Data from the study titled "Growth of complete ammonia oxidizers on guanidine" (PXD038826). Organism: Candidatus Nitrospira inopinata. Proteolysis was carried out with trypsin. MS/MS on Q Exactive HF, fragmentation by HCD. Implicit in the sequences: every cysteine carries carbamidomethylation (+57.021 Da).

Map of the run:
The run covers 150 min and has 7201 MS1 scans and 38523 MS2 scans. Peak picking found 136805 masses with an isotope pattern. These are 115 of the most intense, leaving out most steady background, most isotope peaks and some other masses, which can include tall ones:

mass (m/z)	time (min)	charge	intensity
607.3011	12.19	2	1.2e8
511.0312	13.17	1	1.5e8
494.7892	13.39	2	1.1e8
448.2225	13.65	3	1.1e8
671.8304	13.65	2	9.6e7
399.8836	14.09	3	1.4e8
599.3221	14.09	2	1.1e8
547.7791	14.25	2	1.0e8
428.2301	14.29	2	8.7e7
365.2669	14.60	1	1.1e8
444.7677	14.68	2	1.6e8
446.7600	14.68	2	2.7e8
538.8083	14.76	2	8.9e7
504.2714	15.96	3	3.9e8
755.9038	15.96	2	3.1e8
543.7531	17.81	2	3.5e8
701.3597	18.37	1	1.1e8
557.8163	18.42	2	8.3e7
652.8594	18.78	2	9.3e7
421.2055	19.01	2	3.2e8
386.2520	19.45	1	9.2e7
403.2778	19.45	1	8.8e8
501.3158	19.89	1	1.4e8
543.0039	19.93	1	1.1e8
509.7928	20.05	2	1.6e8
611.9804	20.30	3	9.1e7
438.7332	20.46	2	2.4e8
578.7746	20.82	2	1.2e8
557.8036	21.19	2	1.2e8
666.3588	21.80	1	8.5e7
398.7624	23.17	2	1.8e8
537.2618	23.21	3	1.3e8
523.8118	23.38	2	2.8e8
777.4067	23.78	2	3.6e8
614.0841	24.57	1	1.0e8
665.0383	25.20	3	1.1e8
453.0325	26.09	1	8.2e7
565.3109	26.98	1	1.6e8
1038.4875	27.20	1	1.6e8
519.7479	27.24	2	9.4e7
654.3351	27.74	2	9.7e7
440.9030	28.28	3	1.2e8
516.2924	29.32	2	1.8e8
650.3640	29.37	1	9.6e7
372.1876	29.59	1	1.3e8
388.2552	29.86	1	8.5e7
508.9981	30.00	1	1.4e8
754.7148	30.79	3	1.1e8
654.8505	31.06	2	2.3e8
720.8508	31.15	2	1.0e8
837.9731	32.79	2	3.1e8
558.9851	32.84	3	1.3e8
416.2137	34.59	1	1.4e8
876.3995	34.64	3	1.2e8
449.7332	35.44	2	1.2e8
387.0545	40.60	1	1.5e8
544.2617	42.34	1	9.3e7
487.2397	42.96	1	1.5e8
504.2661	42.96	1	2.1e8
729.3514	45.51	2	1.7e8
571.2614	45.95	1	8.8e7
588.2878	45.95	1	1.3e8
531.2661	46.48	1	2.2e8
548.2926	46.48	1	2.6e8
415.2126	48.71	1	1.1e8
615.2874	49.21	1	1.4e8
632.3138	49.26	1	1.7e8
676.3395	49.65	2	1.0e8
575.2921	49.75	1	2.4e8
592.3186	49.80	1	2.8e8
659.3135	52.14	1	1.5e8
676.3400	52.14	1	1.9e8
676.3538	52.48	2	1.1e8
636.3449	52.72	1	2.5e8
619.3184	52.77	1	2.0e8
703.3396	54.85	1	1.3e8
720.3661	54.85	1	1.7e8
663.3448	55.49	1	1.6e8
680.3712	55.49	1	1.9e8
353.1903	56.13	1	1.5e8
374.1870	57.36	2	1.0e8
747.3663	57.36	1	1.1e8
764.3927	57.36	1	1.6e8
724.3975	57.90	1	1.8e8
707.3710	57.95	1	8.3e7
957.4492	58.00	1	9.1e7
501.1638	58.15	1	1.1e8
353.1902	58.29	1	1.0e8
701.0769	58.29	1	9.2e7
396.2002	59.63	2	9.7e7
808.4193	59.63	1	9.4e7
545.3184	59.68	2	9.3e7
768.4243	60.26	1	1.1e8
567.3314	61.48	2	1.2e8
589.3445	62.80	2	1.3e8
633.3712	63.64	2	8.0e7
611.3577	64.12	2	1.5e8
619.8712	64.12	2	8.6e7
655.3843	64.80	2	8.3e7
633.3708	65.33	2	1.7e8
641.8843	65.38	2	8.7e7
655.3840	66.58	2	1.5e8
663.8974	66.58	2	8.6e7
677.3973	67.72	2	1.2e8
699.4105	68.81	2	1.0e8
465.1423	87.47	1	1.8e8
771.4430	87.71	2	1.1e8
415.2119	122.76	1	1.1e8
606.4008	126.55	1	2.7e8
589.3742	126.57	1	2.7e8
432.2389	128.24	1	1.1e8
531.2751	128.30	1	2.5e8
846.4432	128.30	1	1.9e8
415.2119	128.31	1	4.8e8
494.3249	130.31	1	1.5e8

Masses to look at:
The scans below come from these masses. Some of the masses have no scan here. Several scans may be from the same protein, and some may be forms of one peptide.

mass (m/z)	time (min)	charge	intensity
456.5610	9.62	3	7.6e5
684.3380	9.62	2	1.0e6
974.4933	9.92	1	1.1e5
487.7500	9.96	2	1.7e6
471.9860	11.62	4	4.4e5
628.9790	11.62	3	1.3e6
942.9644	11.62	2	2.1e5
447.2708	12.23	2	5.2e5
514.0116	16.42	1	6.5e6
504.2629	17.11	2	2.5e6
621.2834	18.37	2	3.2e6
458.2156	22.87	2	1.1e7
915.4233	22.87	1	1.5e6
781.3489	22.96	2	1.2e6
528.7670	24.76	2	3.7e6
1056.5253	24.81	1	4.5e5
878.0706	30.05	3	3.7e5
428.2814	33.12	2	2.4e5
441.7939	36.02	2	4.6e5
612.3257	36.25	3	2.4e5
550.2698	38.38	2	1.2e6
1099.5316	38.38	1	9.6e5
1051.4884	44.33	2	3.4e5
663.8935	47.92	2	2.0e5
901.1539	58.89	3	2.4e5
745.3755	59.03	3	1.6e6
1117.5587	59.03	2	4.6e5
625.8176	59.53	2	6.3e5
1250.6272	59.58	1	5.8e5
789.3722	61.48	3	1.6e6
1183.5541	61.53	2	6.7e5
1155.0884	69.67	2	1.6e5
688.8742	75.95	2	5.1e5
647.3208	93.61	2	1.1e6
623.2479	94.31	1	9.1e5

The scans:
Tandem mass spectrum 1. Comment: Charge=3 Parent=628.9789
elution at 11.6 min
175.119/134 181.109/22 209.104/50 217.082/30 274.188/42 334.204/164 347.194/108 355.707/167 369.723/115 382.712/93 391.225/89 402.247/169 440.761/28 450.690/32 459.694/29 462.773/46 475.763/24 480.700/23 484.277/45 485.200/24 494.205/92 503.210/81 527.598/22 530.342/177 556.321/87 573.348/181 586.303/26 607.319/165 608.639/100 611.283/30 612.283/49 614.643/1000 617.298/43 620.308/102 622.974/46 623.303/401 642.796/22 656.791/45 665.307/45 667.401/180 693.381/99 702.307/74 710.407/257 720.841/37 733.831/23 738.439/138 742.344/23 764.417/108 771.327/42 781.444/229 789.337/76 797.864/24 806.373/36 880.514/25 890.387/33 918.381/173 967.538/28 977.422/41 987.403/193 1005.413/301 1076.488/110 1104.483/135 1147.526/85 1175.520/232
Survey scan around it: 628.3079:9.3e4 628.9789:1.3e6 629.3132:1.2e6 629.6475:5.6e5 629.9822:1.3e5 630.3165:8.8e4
Interpretation: ASEREESESVAHK(carb)QVR
P(correct): 90%
Close rivals: none
From: Glutamyl-tRNA reductase (hemA, A0A0S4KVN9, Candidatus Nitrospira)
Annotation:
- 175.119: y1
- 181.109: int(AH-CO)
- 209.104: int(AH)
- 217.082: int(SE)
- 274.188: y2
- 347.194: y5-NH3^2+
- 355.707: y5^2+
- 382.712: y6-NH3^2+
- 391.225: y6^2+
- 402.247: y3
- 440.761: y7^2+
- 450.690: b8-H2O^2+
- 459.694: b8^2+
- 475.763: y8-NH3^2+
- 484.277: y8^2+
- 494.205: b9-H2O^2+
- 503.210: b9^2+
- 556.321: y4-NH3
- 573.348: y4
- 622.974: precursor-H2O^3+
- 623.303: precursor-NH3^3+
- 656.791: b12^2+
- 693.381: y5-NH3
- 702.307: b6
- 710.407: y5
- 733.831: b13-NH3^2+
- 742.344: b13^2+
- 764.417: y6-NH3
- 771.327: b7-H2O
- 781.444: y6
- 789.337: b7
- 797.864: b14-NH3^2+
- 806.373: b14^2+
- 880.514: y7
- 890.387: a8
- 918.381: b8
- 967.538: y8
- 977.422: a9
- 987.403: b9-H2O
- 1005.413: b9
- 1076.488: a10
- 1104.483: b10
- 1147.526: a11
- 1175.520: b11

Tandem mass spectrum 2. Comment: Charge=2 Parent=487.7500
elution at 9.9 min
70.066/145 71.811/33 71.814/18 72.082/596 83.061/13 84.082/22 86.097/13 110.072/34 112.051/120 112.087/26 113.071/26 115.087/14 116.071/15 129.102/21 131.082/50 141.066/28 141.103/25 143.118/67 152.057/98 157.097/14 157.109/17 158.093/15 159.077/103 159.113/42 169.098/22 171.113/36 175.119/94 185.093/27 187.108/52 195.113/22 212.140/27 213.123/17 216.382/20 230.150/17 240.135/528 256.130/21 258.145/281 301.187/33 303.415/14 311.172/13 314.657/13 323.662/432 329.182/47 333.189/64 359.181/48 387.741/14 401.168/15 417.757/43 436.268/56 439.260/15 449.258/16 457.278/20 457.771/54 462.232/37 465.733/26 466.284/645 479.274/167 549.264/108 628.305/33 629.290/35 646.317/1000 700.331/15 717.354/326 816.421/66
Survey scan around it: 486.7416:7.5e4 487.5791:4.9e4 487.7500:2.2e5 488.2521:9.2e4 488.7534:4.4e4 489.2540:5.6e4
Interpretation: ASVAPSESAR
P(correct): 99%
Close rivals: none
From: Exported protein (NITINOP_1647, A0A0S4KTZ8, Candidatus Nitrospira)
Annotation:
- 70.066: immonium P
- 72.082: immonium V
- 112.087: immonium R-NH3
- 131.082: a2
- 141.066: b2-H2O
- 141.103: int(AP-CO)
- 143.118: int(VA-CO)
- 157.097: int(PS-CO)
- 157.109: y1-H2O
- 158.093: y1-NH3
- 159.077: b2
- 159.113: int(SV-CO)
- 169.098: int(AP)
- 171.113: int(VA)
- 175.119: y1
- 185.093: int(PS)
- 187.108: int(SV)
- 230.150: a3
- 240.135: b3-H2O
- 256.130: int(APS)
- 258.145: b3
- 301.187: a4
- 311.172: b4-H2O
- 314.657: y6-H2O^2+
- 323.662: y6^2+
- 329.182: b4
- 333.189: y3
- 359.181: y7^2+
- 401.168: int(PSES)
- 462.232: y4
- 549.264: y5
- 628.305: y6-H2O
- 629.290: y6-NH3
- 646.317: y6
- 700.331: y7-NH3
- 717.354: y7
- 816.421: y8

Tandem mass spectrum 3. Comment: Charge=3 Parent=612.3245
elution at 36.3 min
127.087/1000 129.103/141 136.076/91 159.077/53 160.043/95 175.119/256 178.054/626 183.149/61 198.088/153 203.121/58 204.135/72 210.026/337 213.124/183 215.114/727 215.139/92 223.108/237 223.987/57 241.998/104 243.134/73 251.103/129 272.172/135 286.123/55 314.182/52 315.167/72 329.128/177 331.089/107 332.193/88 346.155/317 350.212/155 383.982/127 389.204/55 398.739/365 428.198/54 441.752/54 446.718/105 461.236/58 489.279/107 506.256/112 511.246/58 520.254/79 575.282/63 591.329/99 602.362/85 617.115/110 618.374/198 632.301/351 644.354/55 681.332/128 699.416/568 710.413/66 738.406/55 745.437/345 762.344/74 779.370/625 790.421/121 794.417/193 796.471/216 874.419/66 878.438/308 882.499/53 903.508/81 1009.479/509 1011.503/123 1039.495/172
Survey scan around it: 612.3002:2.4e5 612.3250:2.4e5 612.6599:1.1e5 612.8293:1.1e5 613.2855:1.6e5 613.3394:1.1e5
Interpretation: DADHRPLSFPPIINSR
P(correct): 90%
Close rivals: none
From: phenylalanine--tRNA ligase (pheT, A0A0S4KR47, Candidatus Nitrospira)
Annotation:
- 159.077: a2
- 175.119: y1
- 350.212: y6^2+
- 398.739: y7^2+
- 446.718: b8^2+
- 489.279: y4
- 511.246: b9-H2O^2+
- 520.254: b9^2+
- 602.362: y5
- 699.416: y6
- 796.471: y7
- 874.419: b8-H2O
- 1011.503: a9
- 1039.495: b9

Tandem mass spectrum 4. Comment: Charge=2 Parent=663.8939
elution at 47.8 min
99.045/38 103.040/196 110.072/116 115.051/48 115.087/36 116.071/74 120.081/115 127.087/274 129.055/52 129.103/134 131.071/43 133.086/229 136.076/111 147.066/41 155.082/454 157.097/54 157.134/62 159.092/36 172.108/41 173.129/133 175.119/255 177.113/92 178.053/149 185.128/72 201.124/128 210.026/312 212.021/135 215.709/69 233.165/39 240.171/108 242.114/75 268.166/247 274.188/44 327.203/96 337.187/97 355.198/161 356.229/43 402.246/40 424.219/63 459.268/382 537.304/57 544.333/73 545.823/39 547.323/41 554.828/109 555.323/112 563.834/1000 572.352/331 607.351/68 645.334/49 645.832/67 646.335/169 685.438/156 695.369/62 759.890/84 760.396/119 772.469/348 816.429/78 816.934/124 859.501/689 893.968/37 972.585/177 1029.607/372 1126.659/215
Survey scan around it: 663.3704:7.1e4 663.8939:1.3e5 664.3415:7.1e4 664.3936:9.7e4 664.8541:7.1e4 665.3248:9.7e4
Interpretation: ISPGLSSLLGQVR
P(correct): 99%
Close rivals: none
From: Putative Helicase (C-terminal) (NITINOP_3059, A0A0S4KW37, Candidatus Nitrospira)
Annotation:
- 127.087: int(PG-CO)
- 155.082: int(PG)
- 173.129: a2
- 175.119: y1
- 201.124: b2
- 242.114: int(SPG)
- 268.166: int(PGL)
- 274.188: y2
- 327.203: a4
- 337.187: b4-H2O
- 355.198: b4
- 402.246: y3
- 459.268: y4
- 537.304: b6-H2O
- 554.828: y11-H2O^2+
- 563.834: y11^2+
- 572.352: y5
- 607.351: y12^2+
- 685.438: y6
- 772.469: y7
- 859.501: y8
- 972.585: y9
- 1029.607: y10
- 1126.659: y11

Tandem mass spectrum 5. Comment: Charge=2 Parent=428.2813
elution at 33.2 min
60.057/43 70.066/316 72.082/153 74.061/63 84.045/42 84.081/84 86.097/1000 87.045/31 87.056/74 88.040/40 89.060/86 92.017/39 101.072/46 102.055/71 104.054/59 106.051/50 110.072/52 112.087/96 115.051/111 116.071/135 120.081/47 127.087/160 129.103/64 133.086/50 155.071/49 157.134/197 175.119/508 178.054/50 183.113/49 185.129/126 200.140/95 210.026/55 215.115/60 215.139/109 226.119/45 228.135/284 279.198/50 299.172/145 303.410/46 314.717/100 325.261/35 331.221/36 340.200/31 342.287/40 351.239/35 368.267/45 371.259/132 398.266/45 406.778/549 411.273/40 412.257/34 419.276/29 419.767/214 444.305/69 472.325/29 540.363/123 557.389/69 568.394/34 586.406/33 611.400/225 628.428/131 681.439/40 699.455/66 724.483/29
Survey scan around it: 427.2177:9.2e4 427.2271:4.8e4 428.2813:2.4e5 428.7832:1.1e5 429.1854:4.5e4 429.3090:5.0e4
Interpretation: (carb)-AIALIRR
P(correct): 85%
Close rivals: none
From: Putative Helicase (C-terminal) (NITINOP_3059, A0A0S4KW37, Candidatus Nitrospira)
Annotation:
- 86.097: immonium L/I
- 87.056: a1
- 112.087: immonium R-NH3
- 115.051: b1
- 157.134: int(IA-CO)
- 175.119: y1
- 185.129: int(IA)
- 200.140: a2
- 228.135: b2
- 279.198: y4^2+
- 299.172: b3
- 314.717: y5^2+
- 331.221: y2
- 371.259: y6^2+
- 412.257: b4
- 419.276: precursor-H2O^2+
- 419.767: precursor-NH3^2+
- 444.305: y3
- 540.363: y4-NH3
- 557.389: y4
- 611.400: y5-NH3
- 628.428: y5
- 681.439: b6
- 724.483: y6-NH3

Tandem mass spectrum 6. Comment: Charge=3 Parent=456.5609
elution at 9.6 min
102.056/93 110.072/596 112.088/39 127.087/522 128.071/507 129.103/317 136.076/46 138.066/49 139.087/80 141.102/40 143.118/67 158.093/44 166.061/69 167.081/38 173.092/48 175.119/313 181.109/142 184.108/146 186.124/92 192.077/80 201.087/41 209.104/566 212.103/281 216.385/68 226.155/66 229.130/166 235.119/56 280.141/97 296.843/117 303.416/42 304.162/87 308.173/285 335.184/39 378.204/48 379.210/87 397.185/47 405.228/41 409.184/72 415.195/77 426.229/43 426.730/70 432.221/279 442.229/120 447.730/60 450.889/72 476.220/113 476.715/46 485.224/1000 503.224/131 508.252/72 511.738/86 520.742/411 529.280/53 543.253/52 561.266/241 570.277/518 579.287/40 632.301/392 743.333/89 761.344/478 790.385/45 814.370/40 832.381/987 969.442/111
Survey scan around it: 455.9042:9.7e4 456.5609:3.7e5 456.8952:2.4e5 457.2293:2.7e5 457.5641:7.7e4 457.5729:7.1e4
Interpretation: GK(carb)VAHAEAEQER
P(correct): 90%
Close rivals: none
From: Putative Outer membrane efflux protein (NITINOP_0490, A0A0S4KQM6, Candidatus Nitrospira)
Annotation:
- 102.056: immonium E
- 110.072: immonium H
- 112.088: immonium R-NH3
- 158.093: y1-NH3
- 173.092: int(AE-CO)
- 175.119: y1
- 181.109: int(AH-CO)
- 201.087: int(AE)
- 209.104: int(AH)
- 212.103: b2-NH3
- 229.130: b2
- 280.141: int(AHA)
- 304.162: y2
- 308.173: int(VAH)
- 379.210: int(VAHA)
- 409.184: int(AHAE)
- 415.195: y3-NH3
- 432.221: y3
- 450.889: precursor-NH3^3+
- 476.220: y8-H2O^2+
- 476.715: y8-NH3^2+
- 485.224: y8^2+
- 511.738: y9-H2O^2+
- 520.742: y9^2+
- 543.253: y4-H2O
- 561.266: y4
- 570.277: y10^2+
- 632.301: y5
- 743.333: y6-H2O
- 761.344: y6
- 790.385: b8-NH3
- 814.370: y7-H2O
- 832.381: y7
- 969.442: y8

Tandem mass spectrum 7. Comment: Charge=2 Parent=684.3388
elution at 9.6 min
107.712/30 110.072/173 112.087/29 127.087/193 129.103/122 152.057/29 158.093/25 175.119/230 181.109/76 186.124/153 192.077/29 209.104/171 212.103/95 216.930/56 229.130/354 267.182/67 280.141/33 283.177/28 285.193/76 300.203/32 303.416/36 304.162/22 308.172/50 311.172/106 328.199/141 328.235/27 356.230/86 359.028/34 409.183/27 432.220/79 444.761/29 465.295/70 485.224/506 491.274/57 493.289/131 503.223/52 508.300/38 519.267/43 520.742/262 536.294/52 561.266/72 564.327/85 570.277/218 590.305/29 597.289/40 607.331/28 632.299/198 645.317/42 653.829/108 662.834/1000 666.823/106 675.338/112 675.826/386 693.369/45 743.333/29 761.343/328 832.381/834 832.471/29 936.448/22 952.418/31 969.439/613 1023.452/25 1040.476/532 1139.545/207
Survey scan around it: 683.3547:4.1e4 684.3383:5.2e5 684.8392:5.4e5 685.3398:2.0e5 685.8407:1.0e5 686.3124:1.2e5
Same neutral mass as scan 6, in a different charge state and at about the same time. Recurring here: that scan's y4, y5, y6, y7, y8, y8^2+, y9^2+ and y10^2+.
Interpretation: GK(carb)VAHAEAEQER
P(correct): 80%
Close rivals: (carb)-GKVAHAEAEQER (prob. 10%)
From: Putative Outer membrane efflux protein (NITINOP_0490, A0A0S4KQM6, Candidatus Nitrospira)
Annotation under the best match:
- 110.072: immonium H
- 112.087: immonium R-NH3
- 158.093: y1-NH3
- 175.119: y1
- 181.109: int(AH-CO)
- 209.104: int(AH)
- 212.103: b2-NH3
- 229.130: b2
- 280.141: int(AHA)
- 300.203: a3
- 304.162: y2
- 308.172: int(VAH)
- 311.172: b3-NH3
- 328.199: b3
- 409.183: int(AHAE)
- 432.220: y3
- 485.224: y8^2+
- 508.300: a5
- 519.267: b5-NH3
- 520.742: y9^2+
- 536.294: b5
- 561.266: y4
- 570.277: y10^2+
- 590.305: b6-NH3
- 607.331: b6
- 632.299: y5
- 675.338: precursor-H2O^2+
- 675.826: precursor-NH3^2+
- 743.333: y6-H2O
- 761.343: y6
- 832.381: y7
- 936.448: b9
- 952.418: y8-NH3
- 969.439: y8
- 1023.452: y9-NH3
- 1040.476: y9
- 1139.545: y10

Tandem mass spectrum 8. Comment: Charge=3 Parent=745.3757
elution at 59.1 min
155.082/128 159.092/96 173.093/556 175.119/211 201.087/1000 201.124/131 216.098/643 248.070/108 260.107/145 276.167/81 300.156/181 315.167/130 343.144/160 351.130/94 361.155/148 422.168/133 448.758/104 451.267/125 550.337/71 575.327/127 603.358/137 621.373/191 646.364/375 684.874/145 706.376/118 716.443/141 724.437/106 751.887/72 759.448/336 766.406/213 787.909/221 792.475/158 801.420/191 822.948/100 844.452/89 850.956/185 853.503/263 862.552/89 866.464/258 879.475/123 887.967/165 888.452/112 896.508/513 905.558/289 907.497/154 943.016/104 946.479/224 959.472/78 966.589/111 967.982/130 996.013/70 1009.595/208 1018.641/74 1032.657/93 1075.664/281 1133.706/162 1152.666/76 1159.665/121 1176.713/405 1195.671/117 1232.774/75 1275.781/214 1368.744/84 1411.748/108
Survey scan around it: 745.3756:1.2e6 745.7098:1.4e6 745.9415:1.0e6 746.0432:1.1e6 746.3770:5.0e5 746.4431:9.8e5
Interpretation: AEVCSLYSEWLHLAQK(carb)TR
P(correct): 90%
Close rivals: none
From: Exported protein (NITINOP_1647, A0A0S4KTZ8, Candidatus Nitrospira)
Annotation:
- 159.092: immonium W
- 173.093: a2
- 175.119: y1
- 201.087: b2
- 201.124: int(SL)
- 248.070: int(CS)
- 260.107: int(VC)
- 276.167: y2
- 300.156: b3
- 343.144: int(CSL-H2O)
- 361.155: int(CSL)
- 448.758: y7^2+
- 575.327: y4
- 646.364: y5
- 706.376: y11^2+
- 759.448: y6
- 787.909: y12^2+
- 844.452: y13^2+
- 879.475: y7-NH3
- 887.967: y14^2+
- 896.508: y7
- 959.472: y15-NH3^2+
- 967.982: y15^2+
- 1009.595: y8
- 1195.671: y9
- 1411.748: y11

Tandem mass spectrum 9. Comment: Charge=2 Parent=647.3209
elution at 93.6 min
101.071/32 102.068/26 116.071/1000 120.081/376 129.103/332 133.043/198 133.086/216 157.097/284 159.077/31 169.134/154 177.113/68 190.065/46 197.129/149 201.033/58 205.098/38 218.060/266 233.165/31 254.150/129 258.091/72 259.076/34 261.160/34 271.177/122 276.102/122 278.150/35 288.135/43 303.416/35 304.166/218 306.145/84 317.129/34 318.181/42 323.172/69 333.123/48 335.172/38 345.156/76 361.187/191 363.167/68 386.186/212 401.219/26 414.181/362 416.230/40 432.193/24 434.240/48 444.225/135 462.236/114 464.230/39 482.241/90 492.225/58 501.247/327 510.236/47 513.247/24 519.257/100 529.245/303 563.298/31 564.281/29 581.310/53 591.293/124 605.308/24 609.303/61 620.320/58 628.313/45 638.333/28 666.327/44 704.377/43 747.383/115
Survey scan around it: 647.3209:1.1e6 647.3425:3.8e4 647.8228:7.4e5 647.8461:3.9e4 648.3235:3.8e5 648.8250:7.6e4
Interpretation: (carb)-LFGTGFVPVGCP
P(correct): 90%
Close rivals: none
From: Exported protein (NITINOP_1647, A0A0S4KTZ8, Candidatus Nitrospira)
Annotation:
- 116.071: y1
- 120.081: immonium F
- 129.103: a1
- 133.043: immonium C(cam)
- 157.097: b1
- 159.077: int(GT)
- 169.134: int(VP-CO)
- 190.065: int(GC-CO)
- 197.129: int(VP)
- 205.098: int(FG)
- 218.060: int(GC)
- 254.150: int(PVG)
- 258.091: y2-H2O
- 276.102: y2
- 288.135: int(FGT-H2O)
- 304.166: b2
- 306.145: int(FGT)
- 317.129: int(VGC)
- 333.123: y3
- 361.187: b3
- 363.167: int(FGTG)
- 401.219: int(GFVP)
- 414.181: y4-H2O
- 432.193: y4
- 434.240: a4
- 444.225: b4-H2O
- 462.236: b4
- 501.247: b5-H2O
- 519.257: b5
- 529.245: y5
- 628.313: y6
- 638.333: a6
- 666.327: b6
- 747.383: b7-H2O

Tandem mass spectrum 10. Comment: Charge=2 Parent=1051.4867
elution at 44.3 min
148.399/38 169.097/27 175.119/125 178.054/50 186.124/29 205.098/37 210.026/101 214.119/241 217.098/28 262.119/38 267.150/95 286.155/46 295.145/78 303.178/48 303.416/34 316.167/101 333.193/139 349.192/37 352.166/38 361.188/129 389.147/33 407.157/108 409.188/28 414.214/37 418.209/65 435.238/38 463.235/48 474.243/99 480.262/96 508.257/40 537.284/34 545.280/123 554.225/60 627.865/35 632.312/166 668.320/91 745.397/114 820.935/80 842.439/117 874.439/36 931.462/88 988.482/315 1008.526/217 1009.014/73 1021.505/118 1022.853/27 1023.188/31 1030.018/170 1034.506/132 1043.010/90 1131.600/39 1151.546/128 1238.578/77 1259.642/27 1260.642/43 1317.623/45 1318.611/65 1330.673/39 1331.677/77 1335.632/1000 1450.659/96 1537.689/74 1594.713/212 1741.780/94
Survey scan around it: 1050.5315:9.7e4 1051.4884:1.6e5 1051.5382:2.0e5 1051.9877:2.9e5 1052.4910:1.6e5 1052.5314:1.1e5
Interpretation: GGVFFGSDPSYGGELSAGNQR
P(correct): 99%
Close rivals: none
From: Exported protein (NITINOP_1647, A0A0S4KTZ8, Candidatus Nitrospira)
Annotation:
- 175.119: y1
- 186.124: a3
- 205.098: int(FG)
- 214.119: b3
- 267.150: int(FF-CO)
- 295.145: int(FF)
- 303.178: y2
- 333.193: a4
- 352.166: int(FFG)
- 361.188: b4
- 407.157: int(FGSD)
- 474.243: y4
- 480.262: a5
- 508.257: b5
- 545.280: y5
- 632.312: y6
- 668.320: y13^2+
- 745.397: y7
- 874.439: y8
- 931.462: y9
- 988.482: y10
- 1151.546: y11
- 1238.578: y12
- 1317.623: y13-H2O
- 1318.611: y13-NH3
- 1335.632: y13
- 1450.659: y14
- 1537.689: y15
- 1594.713: y16
- 1741.780: y17

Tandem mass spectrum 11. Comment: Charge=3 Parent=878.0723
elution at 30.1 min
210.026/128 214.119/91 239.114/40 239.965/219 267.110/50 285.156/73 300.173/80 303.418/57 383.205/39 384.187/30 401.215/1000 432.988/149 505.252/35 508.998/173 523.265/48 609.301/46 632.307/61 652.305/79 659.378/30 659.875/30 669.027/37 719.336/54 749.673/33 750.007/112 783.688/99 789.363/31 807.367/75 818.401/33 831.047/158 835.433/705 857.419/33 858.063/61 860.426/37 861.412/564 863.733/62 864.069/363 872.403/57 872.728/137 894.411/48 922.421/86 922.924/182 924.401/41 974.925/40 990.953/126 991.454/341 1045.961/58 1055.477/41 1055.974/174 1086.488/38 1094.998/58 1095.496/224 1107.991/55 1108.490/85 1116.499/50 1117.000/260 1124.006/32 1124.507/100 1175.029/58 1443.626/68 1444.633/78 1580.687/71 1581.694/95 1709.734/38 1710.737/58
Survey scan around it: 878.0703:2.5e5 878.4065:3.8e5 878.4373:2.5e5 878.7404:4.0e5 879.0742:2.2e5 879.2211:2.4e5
Interpretation: no confident match

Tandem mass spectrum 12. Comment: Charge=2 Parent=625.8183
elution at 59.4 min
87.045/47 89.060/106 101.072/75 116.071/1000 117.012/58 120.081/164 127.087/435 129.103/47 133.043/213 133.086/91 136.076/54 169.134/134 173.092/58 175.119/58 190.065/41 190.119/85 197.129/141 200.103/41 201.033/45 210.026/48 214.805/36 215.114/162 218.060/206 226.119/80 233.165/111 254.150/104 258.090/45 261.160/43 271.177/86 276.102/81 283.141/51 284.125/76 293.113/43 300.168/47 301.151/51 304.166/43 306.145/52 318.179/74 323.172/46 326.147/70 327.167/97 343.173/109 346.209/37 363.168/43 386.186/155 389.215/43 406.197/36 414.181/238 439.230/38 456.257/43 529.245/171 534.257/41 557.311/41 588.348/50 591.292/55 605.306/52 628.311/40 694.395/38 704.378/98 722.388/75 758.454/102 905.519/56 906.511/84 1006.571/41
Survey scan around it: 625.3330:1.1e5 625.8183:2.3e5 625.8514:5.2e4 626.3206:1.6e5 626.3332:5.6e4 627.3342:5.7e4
Relative to scan 9, this peptide measures about 43.01 Da lighter. The peaks in common include that scan's y1, y2, y5 and y6. Moved by the same mass: scan 9's b2 to 261.160, b3 to 318.179.
Interpretation: LFGTGFVPVGCP
P(correct): 85%
Close rivals: none
From: Exported protein (NITINOP_1647, A0A0S4KTZ8, Candidatus Nitrospira)
Annotation:
- 116.071: y1
- 120.081: immonium F
- 133.043: immonium C(cam)
- 233.165: a2
- 254.150: int(PVG)
- 258.090: y2-H2O
- 261.160: b2
- 276.102: y2
- 300.168: b3-H2O
- 304.166: int(GFV)
- 306.145: int(FGT)
- 318.179: b3
- 363.168: int(FGTG)
- 414.181: y4-H2O
- 529.245: y5
- 605.306: b6-H2O
- 628.311: y6
- 694.395: a7
- 704.378: b7-H2O
- 722.388: b7

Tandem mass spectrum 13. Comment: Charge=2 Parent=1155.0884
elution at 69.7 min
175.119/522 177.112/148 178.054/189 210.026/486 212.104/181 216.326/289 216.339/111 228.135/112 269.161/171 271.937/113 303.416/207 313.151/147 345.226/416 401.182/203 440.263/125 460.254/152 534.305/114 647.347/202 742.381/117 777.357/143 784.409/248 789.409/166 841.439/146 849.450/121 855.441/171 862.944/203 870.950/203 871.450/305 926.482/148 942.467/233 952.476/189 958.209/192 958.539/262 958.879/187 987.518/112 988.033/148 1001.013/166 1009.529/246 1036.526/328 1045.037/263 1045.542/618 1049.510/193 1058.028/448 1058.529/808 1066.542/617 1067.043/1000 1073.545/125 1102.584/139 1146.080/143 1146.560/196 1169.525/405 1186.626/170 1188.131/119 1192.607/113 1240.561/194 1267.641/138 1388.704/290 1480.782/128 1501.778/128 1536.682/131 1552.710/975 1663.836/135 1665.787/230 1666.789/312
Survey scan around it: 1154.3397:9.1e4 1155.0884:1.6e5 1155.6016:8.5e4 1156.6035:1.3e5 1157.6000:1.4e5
Interpretation: not identified

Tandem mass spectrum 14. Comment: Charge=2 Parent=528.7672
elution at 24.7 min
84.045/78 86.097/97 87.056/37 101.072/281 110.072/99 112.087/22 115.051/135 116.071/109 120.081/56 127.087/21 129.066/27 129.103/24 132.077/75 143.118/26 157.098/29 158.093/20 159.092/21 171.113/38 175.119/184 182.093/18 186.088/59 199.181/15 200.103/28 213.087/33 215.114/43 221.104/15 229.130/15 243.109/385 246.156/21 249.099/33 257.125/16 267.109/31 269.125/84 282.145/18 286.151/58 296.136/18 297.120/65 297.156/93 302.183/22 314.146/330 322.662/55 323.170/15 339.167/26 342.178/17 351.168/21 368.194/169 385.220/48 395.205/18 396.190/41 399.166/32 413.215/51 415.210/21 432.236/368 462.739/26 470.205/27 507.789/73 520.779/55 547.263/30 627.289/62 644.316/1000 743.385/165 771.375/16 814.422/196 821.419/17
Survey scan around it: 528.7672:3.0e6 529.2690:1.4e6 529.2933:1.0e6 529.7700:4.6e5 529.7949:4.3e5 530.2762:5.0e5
Interpretation: GGQAVPDWAR
P(correct): 99%
Close rivals: none
From: Exported protein (NITINOP_1647, A0A0S4KTZ8, Candidatus Nitrospira)
Annotation:
- 84.045: immonium Q-NH3
- 87.056: a2
- 101.072: immonium Q
- 112.087: immonium R-NH3
- 115.051: b2
- 143.118: int(AV-CO)
- 158.093: y1-NH3
- 159.092: immonium W
- 171.113: int(AV)
- 175.119: y1
- 186.088: int(GQ)
- 200.103: int(QA)
- 213.087: int(PD)
- 215.114: a3
- 229.130: y2-NH3
- 243.109: b3
- 246.156: y2
- 257.125: int(GQA)
- 286.151: a4
- 296.136: b4-H2O
- 297.120: b4-NH3
- 314.146: b4
- 322.662: y5^2+
- 385.220: a5
- 395.205: b5-H2O
- 396.190: b5-NH3
- 399.166: int(PDW)
- 413.215: b5
- 415.210: y3-NH3
- 432.236: y3
- 462.739: y8-H2O^2+
- 470.205: int(PDWA)
- 547.263: y4
- 627.289: y5-NH3
- 644.316: y5
- 743.385: y6
- 814.422: y7

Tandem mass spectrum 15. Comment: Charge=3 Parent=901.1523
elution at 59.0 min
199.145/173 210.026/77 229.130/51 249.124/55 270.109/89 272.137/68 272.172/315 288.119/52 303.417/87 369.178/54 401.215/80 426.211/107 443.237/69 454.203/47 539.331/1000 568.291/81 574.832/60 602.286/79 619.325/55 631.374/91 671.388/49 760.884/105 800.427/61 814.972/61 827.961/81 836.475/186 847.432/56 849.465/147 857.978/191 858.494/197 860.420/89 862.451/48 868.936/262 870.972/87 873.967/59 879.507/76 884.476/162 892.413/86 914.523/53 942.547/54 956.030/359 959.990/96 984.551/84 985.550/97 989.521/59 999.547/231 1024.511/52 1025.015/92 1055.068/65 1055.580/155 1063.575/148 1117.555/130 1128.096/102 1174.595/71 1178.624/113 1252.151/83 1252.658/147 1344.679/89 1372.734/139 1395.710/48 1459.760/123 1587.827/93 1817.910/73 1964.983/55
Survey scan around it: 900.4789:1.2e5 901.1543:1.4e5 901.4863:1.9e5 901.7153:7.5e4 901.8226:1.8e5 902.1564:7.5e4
Interpretation: VVFTEQSPYLFELPQRLDPAVPR
P(correct): 90%
Close rivals: none
From: DUF4412 domain-containing protein (NITINOP_0727, A0A0S4KTH0, Candidatus Nitrospira)
Annotation:
- 199.145: b2
- 272.172: y2
- 539.331: y5
- 574.832: y10^2+
- 631.374: y11^2+
- 956.030: y16^2+
- 999.547: y17^2+
- 1055.068: y18-NH3^2+
- 1063.575: y18^2+
- 1128.096: y19^2+
- 1178.624: y20^2+
- 1252.151: y21^2+
- 1252.658: y21^2+ iso1

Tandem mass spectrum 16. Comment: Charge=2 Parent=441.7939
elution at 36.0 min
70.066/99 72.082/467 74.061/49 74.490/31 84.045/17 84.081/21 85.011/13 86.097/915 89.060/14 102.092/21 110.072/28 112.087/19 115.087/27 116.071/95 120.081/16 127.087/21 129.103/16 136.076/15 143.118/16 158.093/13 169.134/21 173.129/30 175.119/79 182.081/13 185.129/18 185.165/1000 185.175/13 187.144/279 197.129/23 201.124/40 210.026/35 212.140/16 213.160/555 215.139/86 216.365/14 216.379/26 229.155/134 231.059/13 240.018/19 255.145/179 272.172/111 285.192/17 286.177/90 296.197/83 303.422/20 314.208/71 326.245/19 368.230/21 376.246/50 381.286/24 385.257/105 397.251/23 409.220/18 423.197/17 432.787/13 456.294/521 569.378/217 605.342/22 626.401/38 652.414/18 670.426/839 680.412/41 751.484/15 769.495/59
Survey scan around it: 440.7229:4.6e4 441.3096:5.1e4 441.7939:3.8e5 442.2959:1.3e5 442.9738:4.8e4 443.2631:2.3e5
Interpretation: LVTLALPR
P(correct): 99%
Close rivals: none
From: Large ribosomal subunit protein uL5 (rplE, A0A0S4KTU0, Candidatus Nitrospira)
Annotation:
- 70.066: immonium P
- 72.082: immonium V
- 74.061: immonium T
- 86.097: immonium L/I
- 112.087: immonium R-NH3
- 158.093: y1-NH3
- 173.129: int(VT-CO)
- 175.119: y1
- 185.129: int(LA)
- 185.165: a2
- 187.144: int(TL-CO)
- 197.129: int(TL-H2O)
- 201.124: int(VT)
- 213.160: b2
- 215.139: int(TL)
- 255.145: y2-NH3
- 272.172: y2
- 285.192: y5^2+
- 286.177: int(TLA)
- 296.197: b3-H2O
- 314.208: b3
- 368.230: y3-NH3
- 376.246: y7-H2O^2+
- 385.257: y3
- 432.787: precursor-H2O^2+
- 456.294: y4
- 569.378: y5
- 652.414: y6-H2O
- 670.426: y6
- 751.484: y7-H2O
- 769.495: y7

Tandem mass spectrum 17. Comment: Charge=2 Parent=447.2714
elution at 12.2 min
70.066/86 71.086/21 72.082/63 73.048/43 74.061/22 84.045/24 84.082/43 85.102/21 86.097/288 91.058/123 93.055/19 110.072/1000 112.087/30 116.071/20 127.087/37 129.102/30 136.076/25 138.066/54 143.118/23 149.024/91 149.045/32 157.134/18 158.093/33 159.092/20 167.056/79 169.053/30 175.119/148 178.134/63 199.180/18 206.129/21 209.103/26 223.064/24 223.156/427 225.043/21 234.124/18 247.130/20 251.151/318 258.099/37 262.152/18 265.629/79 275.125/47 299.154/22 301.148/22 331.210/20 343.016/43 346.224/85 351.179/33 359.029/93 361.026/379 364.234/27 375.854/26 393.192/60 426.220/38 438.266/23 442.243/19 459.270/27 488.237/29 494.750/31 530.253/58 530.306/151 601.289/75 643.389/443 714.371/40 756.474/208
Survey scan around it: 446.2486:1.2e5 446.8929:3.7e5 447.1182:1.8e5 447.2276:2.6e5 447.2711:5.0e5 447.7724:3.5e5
Interpretation: HLIAQGVR
P(correct): 99%
Close rivals: none
From: Glutamyl-tRNA reductase (hemA, A0A0S4KVN9, Candidatus Nitrospira)
Annotation:
- 72.082: immonium V
- 84.045: immonium Q-NH3
- 86.097: immonium L/I
- 110.072: immonium H
- 112.087: immonium R-NH3
- 158.093: y1-NH3
- 175.119: y1
- 223.156: a2
- 251.151: b2
- 331.210: y3
- 346.224: b3-H2O
- 364.234: b3
- 438.266: precursor-H2O^2+
- 442.243: y4-NH3
- 459.270: y4
- 530.306: y5
- 643.389: y6
- 756.474: y7

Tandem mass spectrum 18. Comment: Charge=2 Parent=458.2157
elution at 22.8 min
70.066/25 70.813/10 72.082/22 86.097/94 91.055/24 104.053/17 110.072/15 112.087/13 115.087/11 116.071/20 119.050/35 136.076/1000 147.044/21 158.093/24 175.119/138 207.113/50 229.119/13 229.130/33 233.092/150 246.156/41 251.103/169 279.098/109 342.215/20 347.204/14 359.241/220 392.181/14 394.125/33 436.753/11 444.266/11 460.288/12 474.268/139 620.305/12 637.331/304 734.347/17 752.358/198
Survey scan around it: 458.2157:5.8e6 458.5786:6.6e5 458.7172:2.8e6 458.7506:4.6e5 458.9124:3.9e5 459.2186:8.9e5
Interpretation: YDYDLAR
P(correct): 99%
Close rivals: none
From: Putative Outer membrane efflux protein (NITINOP_0490, A0A0S4KQM6, Candidatus Nitrospira)
Annotation:
- 86.097: immonium L/I
- 112.087: immonium R-NH3
- 136.076: immonium Y
- 158.093: y1-NH3
- 175.119: y1
- 229.119: int(DL)
- 229.130: y2-NH3
- 246.156: y2
- 251.103: a2
- 279.098: b2
- 342.215: y3-NH3
- 359.241: y3
- 392.181: int(YDL)
- 394.125: int(DYD)
- 474.268: y4
- 620.305: y5-NH3
- 637.331: y5
- 734.347: y6-H2O
- 752.358: y6

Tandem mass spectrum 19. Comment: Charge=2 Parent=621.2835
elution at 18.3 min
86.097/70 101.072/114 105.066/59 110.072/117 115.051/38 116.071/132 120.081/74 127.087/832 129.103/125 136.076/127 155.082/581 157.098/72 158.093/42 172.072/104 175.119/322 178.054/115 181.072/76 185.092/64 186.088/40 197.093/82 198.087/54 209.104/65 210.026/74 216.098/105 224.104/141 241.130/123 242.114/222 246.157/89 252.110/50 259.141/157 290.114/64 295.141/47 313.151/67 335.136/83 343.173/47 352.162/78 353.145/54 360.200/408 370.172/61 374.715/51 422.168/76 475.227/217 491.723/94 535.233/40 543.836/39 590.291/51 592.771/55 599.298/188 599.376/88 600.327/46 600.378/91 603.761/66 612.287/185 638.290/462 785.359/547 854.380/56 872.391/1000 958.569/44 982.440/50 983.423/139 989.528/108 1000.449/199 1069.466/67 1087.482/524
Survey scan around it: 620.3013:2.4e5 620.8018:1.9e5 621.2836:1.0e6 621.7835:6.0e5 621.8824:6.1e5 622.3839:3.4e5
Interpretation: GPSQSFYDNAR
P(correct): 99%
Close rivals: none
From: Exported protein (NITINOP_1647, A0A0S4KTZ8, Candidatus Nitrospira)
Annotation:
- 101.072: immonium Q
- 120.081: immonium F
- 127.087: a2
- 136.076: immonium Y
- 155.082: b2
- 157.098: int(PS-CO)
- 158.093: y1-NH3
- 175.119: y1
- 185.092: int(PS)
- 186.088: int(NA)
- 198.087: int(SQ-H2O)
- 216.098: int(SQ)
- 224.104: b3-H2O
- 242.114: b3
- 246.157: y2
- 295.141: int(PSQ-H2O)
- 313.151: int(PSQ)
- 343.173: y3-NH3
- 352.162: b4-H2O
- 353.145: b4-NH3
- 360.200: y3
- 370.172: b4
- 475.227: y4
- 491.723: y8-H2O^2+
- 592.771: y10^2+
- 638.290: y5
- 785.359: y6
- 854.380: y7-H2O
- 872.391: y7
- 982.440: y8-H2O
- 983.423: y8-NH3
- 1000.449: y8
- 1069.466: y9-H2O
- 1087.482: y9

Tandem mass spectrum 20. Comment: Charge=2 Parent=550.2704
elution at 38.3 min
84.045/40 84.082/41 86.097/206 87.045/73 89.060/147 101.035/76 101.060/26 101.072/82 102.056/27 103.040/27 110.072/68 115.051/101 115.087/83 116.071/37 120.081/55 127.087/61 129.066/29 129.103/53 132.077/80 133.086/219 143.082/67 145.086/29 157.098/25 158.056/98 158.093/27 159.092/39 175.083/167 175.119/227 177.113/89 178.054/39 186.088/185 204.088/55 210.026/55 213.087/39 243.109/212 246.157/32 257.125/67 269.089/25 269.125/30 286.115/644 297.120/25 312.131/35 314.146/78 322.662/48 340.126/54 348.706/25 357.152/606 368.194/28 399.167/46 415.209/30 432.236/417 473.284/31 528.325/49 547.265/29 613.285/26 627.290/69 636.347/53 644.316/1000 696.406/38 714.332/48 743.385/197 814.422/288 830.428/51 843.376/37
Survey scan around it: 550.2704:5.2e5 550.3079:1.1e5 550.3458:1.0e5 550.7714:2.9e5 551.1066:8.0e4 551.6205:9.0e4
Against scan 14, this peptide measures about 43.01 Da heavier. Shared peaks include scan 14's y1, y2, y3, y4, y5, y5^2+, y6 and y7. Moved by the same mass: that scan's b2 to 158.056, b3 to 286.115, b4 to 357.152.
Interpretation: (carb)-GGQAVPDWAR
P(correct): 85%
Close rivals: none
From: Exported protein (NITINOP_1647, A0A0S4KTZ8, Candidatus Nitrospira)
Annotation:
- 84.045: immonium Q-NH3
- 101.035: b1
- 101.072: immonium Q
- 158.056: b2
- 158.093: y1-NH3
- 159.092: immonium W
- 175.119: y1
- 186.088: int(GQ)
- 213.087: int(PD)
- 246.157: y2
- 257.125: int(GQA)
- 269.089: b3-NH3
- 286.115: b3
- 314.146: y5-NH3^2+
- 322.662: y5^2+
- 340.126: b4-NH3
- 357.152: b4
- 399.167: int(PDW)
- 415.209: y3-NH3
- 432.236: y3
- 547.265: y4
- 627.290: y5-NH3
- 644.316: y5
- 743.385: y6
- 814.422: y7

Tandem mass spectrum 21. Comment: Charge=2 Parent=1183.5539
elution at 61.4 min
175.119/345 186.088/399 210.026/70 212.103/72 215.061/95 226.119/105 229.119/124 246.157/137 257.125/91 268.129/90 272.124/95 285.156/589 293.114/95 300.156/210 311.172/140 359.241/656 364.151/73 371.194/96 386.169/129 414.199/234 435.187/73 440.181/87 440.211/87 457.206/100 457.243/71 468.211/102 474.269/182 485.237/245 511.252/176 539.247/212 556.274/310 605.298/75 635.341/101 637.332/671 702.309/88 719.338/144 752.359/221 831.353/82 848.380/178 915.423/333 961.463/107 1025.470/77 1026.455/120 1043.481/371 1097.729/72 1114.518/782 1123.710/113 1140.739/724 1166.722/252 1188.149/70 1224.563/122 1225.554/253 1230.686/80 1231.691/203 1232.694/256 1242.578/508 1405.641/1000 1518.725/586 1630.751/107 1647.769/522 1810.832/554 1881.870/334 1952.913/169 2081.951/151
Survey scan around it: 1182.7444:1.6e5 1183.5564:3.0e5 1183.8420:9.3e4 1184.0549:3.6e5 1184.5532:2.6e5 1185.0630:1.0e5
Compared with scan 18, the neutral mass is about 1450.68 Da heavier. Recurring here: that scan's y1, y2, y3, y4, y5 and y6.
Interpretation: NAVEAAYELYQAQYDYDLAR
P(correct): 99%
Close rivals: none
From: Putative Outer membrane efflux protein (NITINOP_0490, A0A0S4KQM6, Candidatus Nitrospira)
Annotation:
- 175.119: y1
- 186.088: b2
- 229.119: int(VE)
- 246.157: y2
- 268.129: b3-NH3
- 272.124: int(EAA)
- 285.156: b3
- 293.114: int(YE)
- 300.156: int(AVE)
- 359.241: y3
- 364.151: int(AYE)
- 371.194: int(AVEA)
- 414.199: b4
- 435.187: int(EAAY)
- 457.243: y4-NH3
- 468.211: b5-NH3
- 474.269: y4
- 485.237: b5
- 539.247: b6-NH3
- 556.274: b6
- 637.332: y5
- 702.309: b7-NH3
- 719.338: b7
- 752.359: y6
- 831.353: b8-NH3
- 848.380: b8
- 915.423: y7
- 961.463: b9
- 1025.470: y8-H2O
- 1026.455: y8-NH3
- 1043.481: y8
- 1114.518: y9
- 1224.563: y10-H2O
- 1225.554: y10-NH3
- 1242.578: y10
- 1405.641: y11
- 1518.725: y12
- 1630.751: y13-NH3
- 1647.769: y13
- 1810.832: y14
- 1881.870: y15
- 1952.913: y16
- 2081.951: y17

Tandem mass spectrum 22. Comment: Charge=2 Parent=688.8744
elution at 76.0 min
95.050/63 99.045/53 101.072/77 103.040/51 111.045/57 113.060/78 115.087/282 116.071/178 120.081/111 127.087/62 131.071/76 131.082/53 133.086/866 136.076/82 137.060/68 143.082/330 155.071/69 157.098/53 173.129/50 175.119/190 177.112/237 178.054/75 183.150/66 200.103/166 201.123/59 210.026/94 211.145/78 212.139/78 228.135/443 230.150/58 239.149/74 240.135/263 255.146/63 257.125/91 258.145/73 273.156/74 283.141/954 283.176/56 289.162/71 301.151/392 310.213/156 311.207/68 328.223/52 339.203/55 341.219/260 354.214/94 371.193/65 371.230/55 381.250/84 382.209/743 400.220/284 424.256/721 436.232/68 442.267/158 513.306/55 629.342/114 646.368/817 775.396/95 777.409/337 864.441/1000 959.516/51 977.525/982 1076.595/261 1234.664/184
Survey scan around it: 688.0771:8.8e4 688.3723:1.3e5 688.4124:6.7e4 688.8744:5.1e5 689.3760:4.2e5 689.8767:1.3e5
Interpretation: (carb)-VGTVLSMPLFNR
P(correct): 90%
Close rivals: none
From: Putative Outer membrane efflux protein (NITINOP_0490, A0A0S4KQM6, Candidatus Nitrospira)
Annotation:
- 115.087: a1
- 120.081: immonium F
- 143.082: b1
- 173.129: int(TV-CO)
- 175.119: y1
- 183.150: int(PL-CO)
- 200.103: b2
- 201.123: int(TV)
- 211.145: int(PL)
- 240.135: int(GTV-H2O)
- 258.145: int(GTV)
- 273.156: a3
- 283.141: b3-H2O
- 289.162: y2
- 301.151: b3
- 371.230: int(GTVL)
- 382.209: b4-H2O
- 400.220: b4
- 436.232: y3
- 513.306: b5
- 629.342: y5-NH3
- 646.368: y5
- 777.409: y6
- 864.441: y7
- 959.516: y8-H2O
- 977.525: y8
- 1076.595: y9
- 1234.664: y11

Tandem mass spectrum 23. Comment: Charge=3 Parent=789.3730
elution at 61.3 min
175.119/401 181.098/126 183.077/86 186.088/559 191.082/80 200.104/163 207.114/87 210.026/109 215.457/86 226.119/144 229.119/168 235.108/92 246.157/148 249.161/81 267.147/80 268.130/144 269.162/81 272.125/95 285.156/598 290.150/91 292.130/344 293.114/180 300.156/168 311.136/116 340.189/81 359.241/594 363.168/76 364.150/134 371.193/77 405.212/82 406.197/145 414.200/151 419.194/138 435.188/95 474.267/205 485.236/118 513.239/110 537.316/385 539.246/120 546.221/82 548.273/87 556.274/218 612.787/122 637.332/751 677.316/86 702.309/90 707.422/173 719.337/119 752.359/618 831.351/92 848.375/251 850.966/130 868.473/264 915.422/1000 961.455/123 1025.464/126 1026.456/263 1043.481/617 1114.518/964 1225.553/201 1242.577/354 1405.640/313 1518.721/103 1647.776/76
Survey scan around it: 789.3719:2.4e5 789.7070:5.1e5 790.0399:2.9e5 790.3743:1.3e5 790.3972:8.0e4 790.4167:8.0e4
The same neutral mass as scan 21, in a different charge state and at about the same time. Shared peaks include that scan's y6, y7, y8, y9, y10, y11, y12 and y13.
Interpretation: NAVEAAYELYQAQYDYDLAR
P(correct): 99%
Close rivals: none
From: Putative Outer membrane efflux protein (NITINOP_0490, A0A0S4KQM6, Candidatus Nitrospira)
Annotation:
- 175.119: y1
- 186.088: b2
- 200.104: int(QA)
- 207.114: int(AY-CO)
- 229.119: int(VE)
- 235.108: int(AY)
- 246.157: y2
- 267.147: b3-H2O
- 268.130: b3-NH3
- 272.125: int(EAA)
- 285.156: b3
- 292.130: int(YQ)
- 293.114: int(YE)
- 300.156: int(AVE)
- 359.241: y3
- 363.168: int(YQA)
- 364.150: int(AYE)
- 371.193: int(AVEA)
- 405.212: int(LYQ)
- 406.197: int(YEL)
- 414.200: b4
- 435.188: int(EAAY)
- 474.267: y4
- 485.236: b5
- 513.239: y8-H2O^2+
- 539.246: b6-NH3
- 556.274: b6
- 612.787: y10-H2O^2+
- 637.332: y5
- 702.309: b7-NH3
- 719.337: b7
- 752.359: y6
- 831.351: b8-NH3
- 848.375: b8
- 915.422: y7
- 961.455: b9
- 1025.464: y8-H2O
- 1026.456: y8-NH3
- 1043.481: y8
- 1114.518: y9
- 1225.553: y10-NH3
- 1242.577: y10
- 1405.640: y11
- 1518.721: y12
- 1647.776: y13

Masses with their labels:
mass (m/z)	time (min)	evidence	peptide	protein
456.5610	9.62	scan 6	GK(carb)VAHAEAEQER	Putative Outer membrane efflux protein (A0A0S4KQM6)
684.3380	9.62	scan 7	GK(carb)VAHAEAEQER (site uncertain)	Putative Outer membrane efflux protein (A0A0S4KQM6)
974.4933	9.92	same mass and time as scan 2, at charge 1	ASVAPSESAR	Exported protein (A0A0S4KTZ8)
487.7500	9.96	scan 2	ASVAPSESAR	Exported protein (A0A0S4KTZ8)
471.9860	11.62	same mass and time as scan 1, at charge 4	ASEREESESVAHK(carb)QVR	hemA
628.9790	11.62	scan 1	ASEREESESVAHK(carb)QVR	hemA
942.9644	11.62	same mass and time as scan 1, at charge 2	ASEREESESVAHK(carb)QVR	hemA
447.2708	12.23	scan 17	HLIAQGVR	hemA
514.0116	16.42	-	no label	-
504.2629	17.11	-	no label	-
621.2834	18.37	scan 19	GPSQSFYDNAR	Exported protein (A0A0S4KTZ8)
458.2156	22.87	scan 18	YDYDLAR	Putative Outer membrane efflux protein (A0A0S4KQM6)
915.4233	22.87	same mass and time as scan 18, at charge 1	YDYDLAR	Putative Outer membrane efflux protein (A0A0S4KQM6)
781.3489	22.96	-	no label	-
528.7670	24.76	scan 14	GGQAVPDWAR	Exported protein (A0A0S4KTZ8)
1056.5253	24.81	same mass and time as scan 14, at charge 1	GGQAVPDWAR	Exported protein (A0A0S4KTZ8)
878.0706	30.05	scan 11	no label	-
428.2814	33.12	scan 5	(carb)-AIALIRR	Putative Helicase (C-terminal) (A0A0S4KW37)
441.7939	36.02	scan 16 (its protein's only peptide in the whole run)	LVTLALPR	rplE (rests on one peptide)
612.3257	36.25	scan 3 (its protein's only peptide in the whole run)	DADHRPLSFPPIINSR	pheT (rests on one peptide)
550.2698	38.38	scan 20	(carb)-GGQAVPDWAR	Exported protein (A0A0S4KTZ8)
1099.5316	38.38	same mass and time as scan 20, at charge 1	(carb)-GGQAVPDWAR	Exported protein (A0A0S4KTZ8)
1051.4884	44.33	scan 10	GGVFFGSDPSYGGELSAGNQR	Exported protein (A0A0S4KTZ8)
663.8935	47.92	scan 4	ISPGLSSLLGQVR	Putative Helicase (C-terminal) (A0A0S4KW37)
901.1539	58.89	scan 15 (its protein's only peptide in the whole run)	VVFTEQSPYLFELPQRLDPAVPR	DUF4412 domain-containing protein (A0A0S4KTH0) (rests on one peptide)
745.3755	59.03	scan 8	AEVCSLYSEWLHLAQK(carb)TR	Exported protein (A0A0S4KTZ8)
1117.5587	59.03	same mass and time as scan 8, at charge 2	AEVCSLYSEWLHLAQK(carb)TR	Exported protein (A0A0S4KTZ8)
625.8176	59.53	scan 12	LFGTGFVPVGCP	Exported protein (A0A0S4KTZ8)
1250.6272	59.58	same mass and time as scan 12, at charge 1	LFGTGFVPVGCP	Exported protein (A0A0S4KTZ8)
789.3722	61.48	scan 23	NAVEAAYELYQAQYDYDLAR	Putative Outer membrane efflux protein (A0A0S4KQM6)
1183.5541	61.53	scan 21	NAVEAAYELYQAQYDYDLAR	Putative Outer membrane efflux protein (A0A0S4KQM6)
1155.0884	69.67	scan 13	no label	-
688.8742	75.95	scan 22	(carb)-VGTVLSMPLFNR	Putative Outer membrane efflux protein (A0A0S4KQM6)
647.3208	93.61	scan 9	(carb)-LFGTGFVPVGCP	Exported protein (A0A0S4KTZ8)
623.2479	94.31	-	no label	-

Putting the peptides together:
- Scans 1 and 17: 2 peptides of Glutamyl-tRNA reductase (hemA, A0A0S4KVN9, Candidatus Nitrospira). These scans cover residues 201-208 and 443-458 of its 458 residues.
- Scans 2, 8, 9, 10, 12, 14, 19 and 20: 6 peptides of Exported protein (NITINOP_1647, A0A0S4KTZ8, Candidatus Nitrospira). These scans cover residues 99-108, 112-171 and 178-189 of its 189 residues.
- Scans 4 and 5: 2 peptides of Putative Helicase (C-terminal) (NITINOP_3059, A0A0S4KW37, Candidatus Nitrospira). These scans cover residues 514-526 and 605-611 of its 618 residues.
- Scans 6, 7, 18, 21, 22 and 23: 4 peptides of Putative Outer membrane efflux protein (NITINOP_0490, A0A0S4KQM6, Candidatus Nitrospira). These scans cover residues 380-391, 395-406 and 473-492 of its 532 residues.